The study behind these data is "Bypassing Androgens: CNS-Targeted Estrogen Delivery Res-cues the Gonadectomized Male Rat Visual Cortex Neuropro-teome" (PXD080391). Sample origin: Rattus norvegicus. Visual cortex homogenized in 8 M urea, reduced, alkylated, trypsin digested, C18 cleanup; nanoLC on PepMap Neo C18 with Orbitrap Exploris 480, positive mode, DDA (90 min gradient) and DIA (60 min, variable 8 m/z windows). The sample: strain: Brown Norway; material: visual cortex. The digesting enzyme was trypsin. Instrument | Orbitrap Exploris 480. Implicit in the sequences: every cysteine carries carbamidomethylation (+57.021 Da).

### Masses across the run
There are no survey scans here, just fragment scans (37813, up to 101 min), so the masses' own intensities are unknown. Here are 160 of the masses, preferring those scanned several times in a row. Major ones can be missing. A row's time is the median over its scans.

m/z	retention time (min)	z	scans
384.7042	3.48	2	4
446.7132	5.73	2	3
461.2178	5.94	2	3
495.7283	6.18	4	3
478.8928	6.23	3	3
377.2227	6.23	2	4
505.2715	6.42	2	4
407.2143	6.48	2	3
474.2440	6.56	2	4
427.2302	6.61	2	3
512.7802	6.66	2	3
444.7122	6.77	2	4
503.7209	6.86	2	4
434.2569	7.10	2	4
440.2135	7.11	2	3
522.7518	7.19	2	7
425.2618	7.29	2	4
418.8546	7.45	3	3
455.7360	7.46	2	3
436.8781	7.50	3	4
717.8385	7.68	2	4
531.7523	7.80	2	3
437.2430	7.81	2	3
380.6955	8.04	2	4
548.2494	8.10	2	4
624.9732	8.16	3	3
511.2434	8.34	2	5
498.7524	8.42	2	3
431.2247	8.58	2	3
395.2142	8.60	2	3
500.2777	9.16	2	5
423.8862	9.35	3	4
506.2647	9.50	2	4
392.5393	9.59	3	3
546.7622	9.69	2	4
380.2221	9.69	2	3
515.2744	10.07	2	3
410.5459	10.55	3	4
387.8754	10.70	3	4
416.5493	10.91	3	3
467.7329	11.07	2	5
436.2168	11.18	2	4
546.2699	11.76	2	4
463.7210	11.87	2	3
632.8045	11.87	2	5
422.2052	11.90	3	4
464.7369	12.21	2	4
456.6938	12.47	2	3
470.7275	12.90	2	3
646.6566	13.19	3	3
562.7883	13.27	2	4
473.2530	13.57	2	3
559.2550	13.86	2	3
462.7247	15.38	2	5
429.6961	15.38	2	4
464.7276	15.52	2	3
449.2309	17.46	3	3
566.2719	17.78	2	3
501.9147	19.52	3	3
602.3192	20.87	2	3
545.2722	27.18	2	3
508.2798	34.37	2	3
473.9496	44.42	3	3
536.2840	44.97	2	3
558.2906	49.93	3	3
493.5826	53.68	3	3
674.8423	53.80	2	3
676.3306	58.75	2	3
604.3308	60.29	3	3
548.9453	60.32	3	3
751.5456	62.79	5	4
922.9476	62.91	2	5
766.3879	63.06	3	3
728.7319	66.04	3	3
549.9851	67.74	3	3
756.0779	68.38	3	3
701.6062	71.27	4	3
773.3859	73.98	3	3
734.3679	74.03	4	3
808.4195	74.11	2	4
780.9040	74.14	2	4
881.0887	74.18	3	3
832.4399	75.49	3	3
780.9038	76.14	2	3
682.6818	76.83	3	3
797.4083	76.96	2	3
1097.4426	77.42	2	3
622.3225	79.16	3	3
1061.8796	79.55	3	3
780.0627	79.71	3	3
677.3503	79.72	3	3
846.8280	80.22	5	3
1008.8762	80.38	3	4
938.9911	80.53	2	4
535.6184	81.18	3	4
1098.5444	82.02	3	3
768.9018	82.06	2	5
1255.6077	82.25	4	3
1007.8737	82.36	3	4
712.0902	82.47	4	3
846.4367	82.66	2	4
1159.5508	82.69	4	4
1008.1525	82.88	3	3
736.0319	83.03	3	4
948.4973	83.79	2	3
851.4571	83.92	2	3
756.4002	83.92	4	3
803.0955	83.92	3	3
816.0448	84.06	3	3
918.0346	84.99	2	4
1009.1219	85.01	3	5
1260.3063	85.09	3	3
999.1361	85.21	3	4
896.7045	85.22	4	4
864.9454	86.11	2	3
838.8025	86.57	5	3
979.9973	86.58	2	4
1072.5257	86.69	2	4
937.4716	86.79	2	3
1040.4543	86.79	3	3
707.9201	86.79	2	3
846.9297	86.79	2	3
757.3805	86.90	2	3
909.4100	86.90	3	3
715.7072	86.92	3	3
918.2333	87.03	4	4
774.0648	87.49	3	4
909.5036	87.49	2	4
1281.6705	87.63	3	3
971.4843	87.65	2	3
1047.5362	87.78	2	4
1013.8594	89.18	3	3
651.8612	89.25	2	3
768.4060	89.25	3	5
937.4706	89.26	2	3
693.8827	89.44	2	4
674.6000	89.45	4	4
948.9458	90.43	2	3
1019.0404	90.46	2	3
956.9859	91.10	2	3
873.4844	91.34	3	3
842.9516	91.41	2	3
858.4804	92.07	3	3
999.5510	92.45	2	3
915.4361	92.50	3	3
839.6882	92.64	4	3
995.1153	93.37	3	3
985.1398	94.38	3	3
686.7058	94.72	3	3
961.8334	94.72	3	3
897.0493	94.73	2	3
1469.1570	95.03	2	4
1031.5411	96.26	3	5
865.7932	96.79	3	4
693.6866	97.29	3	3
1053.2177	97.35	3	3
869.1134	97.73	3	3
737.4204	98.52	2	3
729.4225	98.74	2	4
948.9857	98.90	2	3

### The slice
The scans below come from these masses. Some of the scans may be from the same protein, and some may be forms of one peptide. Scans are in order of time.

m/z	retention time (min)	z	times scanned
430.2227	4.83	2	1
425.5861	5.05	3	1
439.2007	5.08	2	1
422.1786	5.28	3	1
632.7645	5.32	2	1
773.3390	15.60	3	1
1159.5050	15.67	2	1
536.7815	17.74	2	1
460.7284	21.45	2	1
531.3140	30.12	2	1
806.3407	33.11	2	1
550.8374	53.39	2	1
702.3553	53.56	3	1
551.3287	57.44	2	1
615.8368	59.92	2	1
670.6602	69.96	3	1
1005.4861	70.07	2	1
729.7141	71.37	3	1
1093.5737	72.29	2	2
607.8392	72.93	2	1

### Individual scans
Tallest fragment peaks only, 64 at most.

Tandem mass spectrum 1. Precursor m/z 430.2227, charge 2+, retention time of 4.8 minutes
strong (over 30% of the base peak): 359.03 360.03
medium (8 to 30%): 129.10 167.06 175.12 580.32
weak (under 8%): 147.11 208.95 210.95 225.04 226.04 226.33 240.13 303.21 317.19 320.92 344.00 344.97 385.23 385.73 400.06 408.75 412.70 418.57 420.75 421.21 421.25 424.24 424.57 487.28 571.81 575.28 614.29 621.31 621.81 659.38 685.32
Peak annotations:
y1 175.12
y3 317.19
y5 575.28
b5 614.29
b6 685.32
p-18(2+) 421.21
Best hit: QREEAAR, 90%

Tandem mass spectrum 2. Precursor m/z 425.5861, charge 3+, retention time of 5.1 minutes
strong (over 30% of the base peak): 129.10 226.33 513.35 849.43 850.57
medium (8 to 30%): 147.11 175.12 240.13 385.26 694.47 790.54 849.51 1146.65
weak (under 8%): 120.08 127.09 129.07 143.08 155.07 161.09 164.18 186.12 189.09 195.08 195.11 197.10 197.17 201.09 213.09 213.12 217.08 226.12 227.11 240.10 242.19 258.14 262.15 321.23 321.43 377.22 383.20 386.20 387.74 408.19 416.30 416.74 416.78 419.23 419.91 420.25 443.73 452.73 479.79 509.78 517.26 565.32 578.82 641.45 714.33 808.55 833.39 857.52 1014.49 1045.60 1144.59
Peak annotations: no ion series assigned
Best hit: unassigned

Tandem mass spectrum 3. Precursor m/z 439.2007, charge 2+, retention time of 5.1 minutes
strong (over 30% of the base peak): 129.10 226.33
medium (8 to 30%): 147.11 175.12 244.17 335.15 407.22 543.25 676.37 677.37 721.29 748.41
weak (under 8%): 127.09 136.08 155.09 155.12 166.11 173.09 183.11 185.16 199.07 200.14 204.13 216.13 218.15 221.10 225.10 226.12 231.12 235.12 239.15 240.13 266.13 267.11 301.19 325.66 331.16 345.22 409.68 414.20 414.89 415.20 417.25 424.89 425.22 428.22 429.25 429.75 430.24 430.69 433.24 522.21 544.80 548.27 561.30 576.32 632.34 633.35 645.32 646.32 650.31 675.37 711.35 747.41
Peak annotations:
y1 175.12
y2 335.15
y6 721.29
b4 428.22
b5 543.25
p-17(2+) 430.69
Best hit: RPSSDCR, 95%

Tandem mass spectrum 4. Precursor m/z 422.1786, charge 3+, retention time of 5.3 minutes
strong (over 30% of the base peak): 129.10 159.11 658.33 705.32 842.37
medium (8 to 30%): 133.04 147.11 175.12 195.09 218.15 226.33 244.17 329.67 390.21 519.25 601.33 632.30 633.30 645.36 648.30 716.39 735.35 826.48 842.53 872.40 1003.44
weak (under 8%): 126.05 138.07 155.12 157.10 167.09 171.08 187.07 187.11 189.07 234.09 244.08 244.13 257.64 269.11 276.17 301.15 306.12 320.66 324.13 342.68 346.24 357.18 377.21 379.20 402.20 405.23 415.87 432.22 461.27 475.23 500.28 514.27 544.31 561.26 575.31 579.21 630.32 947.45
Peak annotations:
y1 147.11
y2 218.15
y3 346.24
y4 461.27
y5 575.31
y6 735.35
y7 872.40
y8 1003.44
y1-18 129.10
b2-18 244.08
a1 133.04
a2 234.09
Best hit: CTMHCNDKAK, 90%
Likely also present: SVGSHTTR, 2+, precursor 422.72. Ions: y1 175.12, b2 187.11, b3 244.13, y2 276.17, y3 377.21, y4 514.27, y6 658.33

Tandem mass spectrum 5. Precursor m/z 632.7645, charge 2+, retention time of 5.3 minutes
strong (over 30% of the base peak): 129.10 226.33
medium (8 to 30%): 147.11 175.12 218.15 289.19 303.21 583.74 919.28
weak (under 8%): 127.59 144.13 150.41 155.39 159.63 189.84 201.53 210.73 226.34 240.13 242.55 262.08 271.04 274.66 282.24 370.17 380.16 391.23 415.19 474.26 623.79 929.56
Peak annotations:
y1 147.11
y2 218.15
b2 262.08
b7 919.28
y1-18 129.10
Best hit: CTMHCNDKAK, 90%

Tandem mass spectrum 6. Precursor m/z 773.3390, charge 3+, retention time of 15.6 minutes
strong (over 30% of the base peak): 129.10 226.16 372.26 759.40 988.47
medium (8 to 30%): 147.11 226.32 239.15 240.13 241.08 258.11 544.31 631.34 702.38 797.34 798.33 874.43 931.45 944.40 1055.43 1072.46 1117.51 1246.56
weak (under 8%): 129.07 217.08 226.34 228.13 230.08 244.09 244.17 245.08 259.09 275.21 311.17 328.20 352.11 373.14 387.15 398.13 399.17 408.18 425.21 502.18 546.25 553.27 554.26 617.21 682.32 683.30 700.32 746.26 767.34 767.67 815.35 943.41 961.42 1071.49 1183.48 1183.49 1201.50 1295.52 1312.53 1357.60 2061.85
Peak annotations:
y1 147.11
y2 275.21
y3 372.26
y5 544.31
y6 631.34
y7 702.38
y8 759.40
y9 874.43
y10 931.45
y11 988.47
y12 1117.51
y13 1246.56
y20 2061.85
b3 328.20
b6 700.32
b7 815.35
b7(2+) 408.18
b8 944.40
b9 1072.46
b10 1201.50
y1-18 129.10
b2-18 239.15
b2-17 240.13
b3-17 311.17
b4-17 425.21
b5-18 553.27
b5-17 554.26
b6-18 682.32
b6-17 683.30
b7-18 797.34
b7-17 798.33
b7-18(2+) 399.17
b9-17 1055.43
b10-18 1183.49
b11-18 1312.53
p-18(3+) 767.34
p-17(3+) 767.67
GA internal 129.07
ED-28 internal 217.08
PK internal 226.16
GGD internal 230.08
EE-18 internal 241.08
NE internal 244.09
ED internal 245.08
EQ internal 258.11
EE internal 259.09
NEE internal 373.14
EQE internal 387.15
EDEQ internal 502.18
Best hit: QKANEEDEQEEGGDGASGDPKK, 99%

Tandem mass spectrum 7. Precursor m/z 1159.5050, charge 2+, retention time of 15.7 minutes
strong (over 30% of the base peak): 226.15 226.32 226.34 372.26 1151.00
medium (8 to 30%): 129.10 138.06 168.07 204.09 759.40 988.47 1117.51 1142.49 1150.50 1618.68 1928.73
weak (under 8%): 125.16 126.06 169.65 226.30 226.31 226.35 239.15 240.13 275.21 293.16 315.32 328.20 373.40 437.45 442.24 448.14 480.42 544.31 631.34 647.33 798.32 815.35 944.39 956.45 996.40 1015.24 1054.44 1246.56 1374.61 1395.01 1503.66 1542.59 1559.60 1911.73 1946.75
Same neutral mass as scan 6, at another charge and at about the same time. The peaks in common include that scan's y2, y3, y5, y6, y8, y11, y12 and y13.
Peak annotations:
y2 275.21
y3 372.26
y5 544.31
y6 631.34
y8 759.40
y11 988.47
y12 1117.51
y13 1246.56
y14 1374.61
y15 1503.66
y16 1618.68
b3 328.20
b4 442.24
b7 815.35
b8 944.39
b14 1559.60
b19 1946.75
y1-18 129.10
b2-18 239.15
b2-17 240.13
b7-17 798.32
b9-18 1054.44
b14-17 1542.59
b19-18 1928.73
p-18(2+) 1150.50
p-17(2+) 1151.00
PK internal 226.15
Best hit: QKANEEDEQEEGGDGASGDPKK, 99%

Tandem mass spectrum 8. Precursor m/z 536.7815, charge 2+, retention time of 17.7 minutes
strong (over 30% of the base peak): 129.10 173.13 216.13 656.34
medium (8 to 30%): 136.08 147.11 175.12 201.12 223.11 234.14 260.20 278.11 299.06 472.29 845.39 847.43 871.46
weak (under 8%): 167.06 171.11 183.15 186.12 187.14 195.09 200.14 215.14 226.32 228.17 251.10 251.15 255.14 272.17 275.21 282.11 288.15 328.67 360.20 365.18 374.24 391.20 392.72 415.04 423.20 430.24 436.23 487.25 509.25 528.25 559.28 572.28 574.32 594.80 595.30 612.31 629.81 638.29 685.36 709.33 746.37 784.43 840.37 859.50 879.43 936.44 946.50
Peak annotations:
y1 175.12
y5 572.28
y6 685.36
y7 845.39
y7(2+) 423.20
y8(2+) 487.25
b2 228.17
Best hit: VKCLGNPER, 85%; or anything else, 15%
Likely also present: HGSNLEAMSK, 2+, precursor 537.26. Ions: y1 147.11, b2 195.09, y2 234.14, y3 365.18, b5 509.25, b6 638.29, b7 709.33, b8 840.37, y8 879.43, y9 936.44

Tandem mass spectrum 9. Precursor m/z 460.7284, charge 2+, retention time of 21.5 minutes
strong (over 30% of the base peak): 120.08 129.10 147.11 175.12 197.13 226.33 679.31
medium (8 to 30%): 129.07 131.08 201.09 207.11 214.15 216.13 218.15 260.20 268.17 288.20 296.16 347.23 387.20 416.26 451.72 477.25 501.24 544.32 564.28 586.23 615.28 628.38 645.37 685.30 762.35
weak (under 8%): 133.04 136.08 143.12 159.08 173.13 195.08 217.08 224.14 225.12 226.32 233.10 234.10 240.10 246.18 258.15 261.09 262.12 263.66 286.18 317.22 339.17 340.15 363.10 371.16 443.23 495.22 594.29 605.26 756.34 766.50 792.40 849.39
Peak annotations:
y1 147.11
y2 218.15
y3 317.22
y4 477.25
y5 564.28
y6 679.31
y7 792.40
y1-18 129.10
b2-18 224.14
b2-17 225.12
b3-18 339.17
b5-18 586.23
b6-18 685.30
b7-18 756.34
a2 214.15
p-18(2+) 451.72
DSC internal 363.10
imm C(cam) 133.04
Best hit: QLDSCVAK, 99%
Likely also present: SKMEEQTQQIR, 3+, precursor 459.90. Ions: y1 175.12, b2 216.13, y2 288.20, y3 416.26, y4 544.32, b5 605.26, y5 645.37

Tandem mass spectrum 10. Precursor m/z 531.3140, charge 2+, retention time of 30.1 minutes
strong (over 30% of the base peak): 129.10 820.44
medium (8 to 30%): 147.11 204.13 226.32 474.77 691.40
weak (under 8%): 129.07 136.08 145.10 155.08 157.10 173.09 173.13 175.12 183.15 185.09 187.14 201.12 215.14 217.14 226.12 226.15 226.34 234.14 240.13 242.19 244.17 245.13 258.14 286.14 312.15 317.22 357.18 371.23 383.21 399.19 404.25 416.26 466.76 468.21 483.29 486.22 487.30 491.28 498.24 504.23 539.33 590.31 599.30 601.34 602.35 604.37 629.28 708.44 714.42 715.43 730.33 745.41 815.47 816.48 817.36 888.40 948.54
Peak annotations:
y1 147.11
y2 204.13
y3 317.22
y4 404.25
y5 491.28
y6 604.37
y7 691.40
y8 820.44
y9 948.54
y9(2+) 474.77
b2 242.19
b3 371.23
b7 745.41
y1-18 129.10
SIG-18 internal 240.13
SIG internal 258.14
Best hit: IKESLSSIGK, 99%
Likely also present: MLTINPSKR, 2+, precursor 530.30. Ions: y1 175.12, b2 245.13, y4 487.30, y5 601.34, y6 714.42, y7 815.47

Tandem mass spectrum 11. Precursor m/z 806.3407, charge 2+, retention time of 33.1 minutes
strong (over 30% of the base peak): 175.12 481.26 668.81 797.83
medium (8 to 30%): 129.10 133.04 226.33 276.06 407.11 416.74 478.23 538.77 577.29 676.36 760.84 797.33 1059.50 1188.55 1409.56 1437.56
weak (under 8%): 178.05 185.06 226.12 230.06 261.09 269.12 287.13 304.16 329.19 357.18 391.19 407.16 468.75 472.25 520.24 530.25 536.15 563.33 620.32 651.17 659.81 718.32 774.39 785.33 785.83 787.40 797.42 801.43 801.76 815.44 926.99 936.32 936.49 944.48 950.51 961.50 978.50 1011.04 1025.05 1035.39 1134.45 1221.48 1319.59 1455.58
Peak annotations:
y1 175.12
y2 304.16
y3 391.19
y4 478.23
y5 577.29
y6 676.36
y7(2+) 416.74
y8 961.50
y8(2+) 481.26
y9(2+) 538.77
y11(2+) 668.81
b2 276.06
b3 407.11
b4 536.15
b5 651.17
b7 936.32
b8 1035.39
b9 1134.45
b10 1221.48
b12 1437.56
y2-17 287.13
y7-17 815.44
y8-17 944.48
y8-18(2+) 472.25
y9-17 1059.50
y9-17(2+) 530.25
y10-17 1188.55
y11-17 1319.59
y11-18(2+) 659.81
a1 133.04
a12 1409.56
p-18(2+) 797.33
p-17(2+) 797.83
ME internal 261.09
Best hit: CDMEDERVVSSER, 99%

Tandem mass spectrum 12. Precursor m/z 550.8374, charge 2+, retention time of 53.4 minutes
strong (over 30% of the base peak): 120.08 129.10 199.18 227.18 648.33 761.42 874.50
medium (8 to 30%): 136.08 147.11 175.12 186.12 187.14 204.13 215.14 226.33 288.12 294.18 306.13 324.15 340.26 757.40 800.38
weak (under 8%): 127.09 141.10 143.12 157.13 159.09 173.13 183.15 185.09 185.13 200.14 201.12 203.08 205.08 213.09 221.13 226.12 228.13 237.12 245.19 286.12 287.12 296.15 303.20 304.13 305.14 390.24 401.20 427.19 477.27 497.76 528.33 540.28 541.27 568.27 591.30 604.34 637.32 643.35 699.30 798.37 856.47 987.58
Peak annotations:
y1 147.11
y2 204.13
y3 303.20
y4 390.24
y5 477.27
y7 648.33
y8 761.42
y9 874.50
y10 987.58
b2 227.18
b3 340.26
y1-18 129.10
y2-18 186.12
a2 199.18
Best hit: ILIIGNSSVGK, 55%; or LLIIGNSSVGK, 20%; or LLLIGNSSVGK, 20%

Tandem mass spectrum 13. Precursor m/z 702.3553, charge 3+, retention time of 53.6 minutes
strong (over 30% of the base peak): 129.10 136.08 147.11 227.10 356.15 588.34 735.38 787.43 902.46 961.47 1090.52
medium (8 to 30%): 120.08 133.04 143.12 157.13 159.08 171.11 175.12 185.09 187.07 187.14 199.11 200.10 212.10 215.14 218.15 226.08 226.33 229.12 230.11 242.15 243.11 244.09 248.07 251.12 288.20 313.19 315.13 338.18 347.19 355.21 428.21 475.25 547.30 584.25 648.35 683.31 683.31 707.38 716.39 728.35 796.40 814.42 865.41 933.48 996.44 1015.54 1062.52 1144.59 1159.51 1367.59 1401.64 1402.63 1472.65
Peak annotations:
y1 147.11
y3 347.19
y4 475.25
y5 588.34
y6 716.39
y7 787.43
y8 902.46
y9 1015.54
y10 1144.59
b4 547.30
b5 648.35
b6 735.38
b8 961.47
b9 1090.52
y1-18 129.10
b2-17(2+) 120.08
b7-18 814.42
a6 707.38
a8 933.48
a9 1062.52
DA-28 internal 159.08
SP internal 185.09
DA internal 187.07
PE-28 internal 199.11
AQ internal 200.10
PE internal 227.10
ID internal 229.12
QL internal 242.15
AQL internal 313.19
DAQ internal 315.13
PEE internal 356.15
IDAQ internal 428.21
PEEID internal 584.25
imm Y 136.08
Best hit: VRQYTSPEEIDAQLQAEK, 99%

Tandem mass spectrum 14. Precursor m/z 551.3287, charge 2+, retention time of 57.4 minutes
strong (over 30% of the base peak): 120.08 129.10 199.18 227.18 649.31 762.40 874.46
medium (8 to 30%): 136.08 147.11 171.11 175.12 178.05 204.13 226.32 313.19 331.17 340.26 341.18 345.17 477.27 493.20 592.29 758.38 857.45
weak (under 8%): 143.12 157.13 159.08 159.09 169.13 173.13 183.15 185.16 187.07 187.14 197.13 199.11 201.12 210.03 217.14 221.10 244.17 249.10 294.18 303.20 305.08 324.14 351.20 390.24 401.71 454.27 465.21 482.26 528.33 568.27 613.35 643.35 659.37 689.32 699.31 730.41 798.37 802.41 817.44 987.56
Peak annotations:
y1 147.11
y2 204.13
y3 303.20
y4 390.24
y5 477.27
y6 592.29
y7 649.31
y8 762.40
b2 227.18
b3 340.26
y1-18 129.10
a2 199.18
IG-28 internal 143.12
IG internal 171.11
Best hit: ILIIGN[Deamidated]SSVGK, 35%; or LLIIGN[Deamidated]SSVGK, 30%; or LLLIGN[Deamidated]SSVGK, 30%

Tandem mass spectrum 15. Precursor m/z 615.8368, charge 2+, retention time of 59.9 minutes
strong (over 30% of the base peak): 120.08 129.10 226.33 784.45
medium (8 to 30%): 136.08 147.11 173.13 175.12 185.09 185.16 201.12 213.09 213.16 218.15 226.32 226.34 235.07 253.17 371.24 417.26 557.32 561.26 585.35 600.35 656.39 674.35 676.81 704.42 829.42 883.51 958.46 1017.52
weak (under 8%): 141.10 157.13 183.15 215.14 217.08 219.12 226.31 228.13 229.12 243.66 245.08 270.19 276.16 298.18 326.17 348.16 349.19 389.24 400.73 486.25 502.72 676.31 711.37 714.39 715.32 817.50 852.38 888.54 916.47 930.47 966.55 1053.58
Peak annotations:
y1 175.12
y3 371.24
y4 557.32
y5 656.39
y6 784.45
y7 883.51
b2 201.12
b3 348.16
y8-64 966.55
y9-64 1053.58
a2 173.13
Best hit: LSM[Oxidation]VQVWPVR, 99%
Likely also present: VKKEDEVQAITTLIEK, 3+, precursor 615.35. Ions: y1 147.11, y2 276.16, y3 389.24, y6 704.42, y7 817.50, y8 888.54

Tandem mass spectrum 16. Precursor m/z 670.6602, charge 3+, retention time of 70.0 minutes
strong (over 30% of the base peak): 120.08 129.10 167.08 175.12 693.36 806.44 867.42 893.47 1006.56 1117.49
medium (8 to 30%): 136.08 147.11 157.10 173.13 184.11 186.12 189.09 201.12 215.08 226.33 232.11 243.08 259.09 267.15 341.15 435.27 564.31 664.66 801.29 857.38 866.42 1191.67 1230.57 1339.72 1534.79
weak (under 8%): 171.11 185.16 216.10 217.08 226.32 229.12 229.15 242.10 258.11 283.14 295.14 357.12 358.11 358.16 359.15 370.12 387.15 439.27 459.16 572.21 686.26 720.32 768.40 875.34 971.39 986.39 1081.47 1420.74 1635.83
Peak annotations:
y1 175.12
y3 435.27
y4 564.31
y5 693.36
y6 806.44
y7 893.47
y8 1006.56
y10 1191.67
y12 1420.74
y13 1534.79
y14 1635.83
b10 1117.49
y15-17(2+) 867.42
b2-18 242.10
b2-17 243.08
b3-18 357.12
b3-17 358.11
b4-17 459.16
b5-18 572.21
b6-18 686.26
b7-18 801.29
b9-18 986.39
a2 232.11
p-18(3+) 664.66
LS-28 internal 173.13
GK internal 186.12
DT-28 internal 189.09
LS internal 201.12
TN internal 216.10
DT internal 217.08
EE internal 259.09
imm F 120.08
Best hit: QMDTNNDGKLSLEEFIR, 99%

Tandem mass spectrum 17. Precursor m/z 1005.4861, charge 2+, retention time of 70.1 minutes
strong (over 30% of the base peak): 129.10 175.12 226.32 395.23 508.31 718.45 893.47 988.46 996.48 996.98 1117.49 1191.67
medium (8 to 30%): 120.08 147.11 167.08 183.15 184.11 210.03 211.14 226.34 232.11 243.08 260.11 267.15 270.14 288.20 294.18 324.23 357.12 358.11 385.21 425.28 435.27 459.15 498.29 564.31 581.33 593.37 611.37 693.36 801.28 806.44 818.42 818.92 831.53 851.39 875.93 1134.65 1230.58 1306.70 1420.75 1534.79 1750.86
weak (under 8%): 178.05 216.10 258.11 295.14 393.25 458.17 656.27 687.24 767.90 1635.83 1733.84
Same neutral mass as scan 16, in a different charge state and at about the same time. Shared peaks include scan 16's y4, y5, y6, y7, y10, y12, y13 and y14.
Peak annotations:
y1 175.12
y2 288.20
y3 435.27
y4 564.31
y5 693.36
y6 806.44
y7 893.47
y9 1134.65
y10 1191.67
y11 1306.70
y12 1420.75
y13 1534.79
y13(2+) 767.90
y14 1635.83
y14(2+) 818.42
y15 1750.86
y15(2+) 875.93
b2 260.11
b10 1117.49
y15-17 1733.84
b2-17 243.08
b3-18 357.12
b3-17 358.11
b4-18 458.17
b4-17 459.15
b6-17 687.24
b7-18 801.28
a2 232.11
p-18(2+) 996.48
p-17(2+) 996.98
TN internal 216.10
imm F 120.08
y14(2+)+i 818.92
Best hit: QMDTNNDGKLSLEEFIR, 99%

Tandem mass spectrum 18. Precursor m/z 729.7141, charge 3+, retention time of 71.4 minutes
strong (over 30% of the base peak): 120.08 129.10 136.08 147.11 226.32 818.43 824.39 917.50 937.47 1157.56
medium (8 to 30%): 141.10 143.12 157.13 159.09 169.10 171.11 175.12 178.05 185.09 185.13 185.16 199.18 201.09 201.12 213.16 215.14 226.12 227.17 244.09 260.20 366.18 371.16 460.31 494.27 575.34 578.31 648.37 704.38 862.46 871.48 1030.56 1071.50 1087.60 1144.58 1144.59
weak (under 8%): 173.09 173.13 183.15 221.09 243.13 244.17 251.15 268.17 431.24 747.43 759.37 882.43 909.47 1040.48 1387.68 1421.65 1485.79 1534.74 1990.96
Peak annotations:
y1 147.11
y2 260.20
y4 460.31
y5 575.34
y6 704.38
y7 818.43
y8 917.50
y10 1087.60
b5 494.27
b9 824.39
b10 937.47
b12 1157.56
b3-18 226.12
a2 129.10
a10 909.47
GI-28 internal 143.12
GI internal 171.11
SL-28 internal 173.13
IV-28 internal 185.16
LI-28 internal 199.18
SL internal 201.12
IV internal 213.16
IT internal 215.14
YG internal 221.09
LI internal 227.17
NE internal 244.09
HI internal 251.15
imm Y 136.08
Best hit: VGSHITGGDIYGIVNEN[Deamidated]SLIK, 99%

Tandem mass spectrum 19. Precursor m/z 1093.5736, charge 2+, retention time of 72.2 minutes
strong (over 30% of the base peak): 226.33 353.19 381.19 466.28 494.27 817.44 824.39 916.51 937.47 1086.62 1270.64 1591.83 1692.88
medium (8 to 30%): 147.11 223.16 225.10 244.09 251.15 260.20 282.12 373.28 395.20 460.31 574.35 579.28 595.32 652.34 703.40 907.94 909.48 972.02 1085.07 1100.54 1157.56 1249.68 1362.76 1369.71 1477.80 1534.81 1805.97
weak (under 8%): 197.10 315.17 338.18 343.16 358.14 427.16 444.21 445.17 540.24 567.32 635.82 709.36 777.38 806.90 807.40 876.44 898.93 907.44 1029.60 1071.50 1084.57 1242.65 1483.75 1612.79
Compared with scan 18, the neutral mass is about 0.99 Da lighter. Recurring here: scan 18's b5, b9, b10, b12, y1, y2 and y4. Shifted by that mass: scan 18's y5 to 574.35, y6 to 703.40, y7 to 817.44, y8 to 916.51, y10 to 1086.62.
Peak annotations:
y1 147.11
y2 260.20
y3 373.28
y4 460.31
y5 574.35
y6 703.40
y7 817.44
y8 916.51
y9 1029.60
y10 1086.62
y11 1249.68
y12 1362.76
y13 1477.80
y14 1534.81
y15 1591.83
y16 1692.88
y17 1805.97
y18(2+) 972.02
b4 381.19
b5 494.27
b6 595.32
b7 652.34
b8 709.36
b9 824.39
b10 937.47
b11 1100.54
b12 1157.56
b12(2+) 579.28
b13 1270.64
b13(2+) 635.82
b14 1369.71
b15 1483.75
b16 1612.79
b16(2+) 806.90
b18(2+) 907.44
b18-17(2+) 898.93
a4 353.19
a5 466.28
a6 567.32
a10 909.48
a13 1242.65
p-18(2+) 1084.57
p-17(2+) 1085.07
SH-28 internal 197.10
HI-28 internal 223.16
SH internal 225.10
NE internal 244.09
HI internal 251.15
GSH internal 282.12
NSL internal 315.17
SHI internal 338.18
VNE internal 343.16
NEN internal 358.14
GSHI internal 395.20
ENSL internal 444.21
NENS internal 445.17
b16(2+)+i 807.40
b18(2+)+i 907.94
Best hit: VGSHITGGDIYGIVNENSLIK, 99%

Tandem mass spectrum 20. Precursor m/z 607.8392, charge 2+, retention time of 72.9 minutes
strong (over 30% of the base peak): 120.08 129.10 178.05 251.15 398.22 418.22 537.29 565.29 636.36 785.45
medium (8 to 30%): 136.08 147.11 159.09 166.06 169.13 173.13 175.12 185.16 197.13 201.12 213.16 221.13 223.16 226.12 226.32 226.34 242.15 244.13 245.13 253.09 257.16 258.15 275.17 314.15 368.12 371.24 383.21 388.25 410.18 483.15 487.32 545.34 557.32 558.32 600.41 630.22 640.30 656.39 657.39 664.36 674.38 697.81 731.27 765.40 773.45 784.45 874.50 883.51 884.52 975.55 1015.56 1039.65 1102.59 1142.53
Compared with scan 15, this peptide measures about 16.00 Da lighter. Shared peaks include that scan's b2, y1, y3, y4, y5, y6 and y7.
Peak annotations:
y1 175.12
y3 371.24
y4 557.32
y5 656.39
y6 784.45
y7 883.51
b2 201.12
y2-17 257.16
b3-18 314.15
a2 173.13
imm W 159.09
Best hit: LSMVQVWPVR, 90%

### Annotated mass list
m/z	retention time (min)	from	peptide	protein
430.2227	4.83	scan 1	QREEAAR	Pdap1
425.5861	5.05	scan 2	unknown	-
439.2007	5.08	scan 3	RPSSDCR	Susd2
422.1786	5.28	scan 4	CTMHCNDKAK	Fam136a
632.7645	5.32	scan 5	CTMHCNDKAK	Fam136a
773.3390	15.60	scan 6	QKANEEDEQEEGGDGASGDPKK	Pdap1
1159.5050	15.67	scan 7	QKANEEDEQEEGGDGASGDPKK	Pdap1
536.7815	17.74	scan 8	VKCLGNPER	Atp6v1a
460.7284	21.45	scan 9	QLDSCVAK	Fam136a
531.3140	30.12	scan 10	IKESLSSIGK	Fam136a
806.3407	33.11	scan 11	CDMEDERVVSSER	Rab3a
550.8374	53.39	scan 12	ILIIGNSSVGK (I or L uncertain)	Rab3a (or a close relative)
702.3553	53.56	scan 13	VRQYTSPEEIDAQLQAEK	Pdap1
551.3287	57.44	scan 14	ILIIGN[Deamidated]SSVGK (I or L uncertain)	Rab3a (or a close relative)
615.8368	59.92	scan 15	LSM[Oxidation]VQVWPVR	Atp6v1a
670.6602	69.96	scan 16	QMDTNNDGKLSLEEFIR	Hpca
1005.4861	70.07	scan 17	QMDTNNDGKLSLEEFIR	Hpca
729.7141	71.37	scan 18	VGSHITGGDIYGIVNEN[Deamidated]SLIK	Atp6v1a
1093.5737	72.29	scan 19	VGSHITGGDIYGIVNENSLIK	Atp6v1a
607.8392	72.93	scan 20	LSMVQVWPVR	Atp6v1a

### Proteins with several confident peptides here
- Scans 1, 6, 7 and 13: 3 peptides of 28 kDa heat- and acid-stable phosphoprotein (Pdap1, Q62785). These scans cover residues 14-53 and 149-155 of its 181 residues.
- Scans 4, 5, 9 and 10: 3 peptides of Protein FAM136A (Fam136a, B0BN94). These scans cover residues 82-91, 106-113 and 129-138 of its 138 residues.
- Scans 8, 15, 18, 19 and 20: 3 peptides of V-type proton ATPase catalytic subunit A (Atp6v1a, A0A1W2Q641). These scans cover residues 189-209, 249-258 and 438-446 of its 663 residues.
- Scans 11, 12 and 14: 2 peptides of Ras-related protein Rab-3A (Rab3a, P63012). These scans cover residues 25-35 and 137-149 of its 220 residues. 1 of the peptides could also come from a close relative.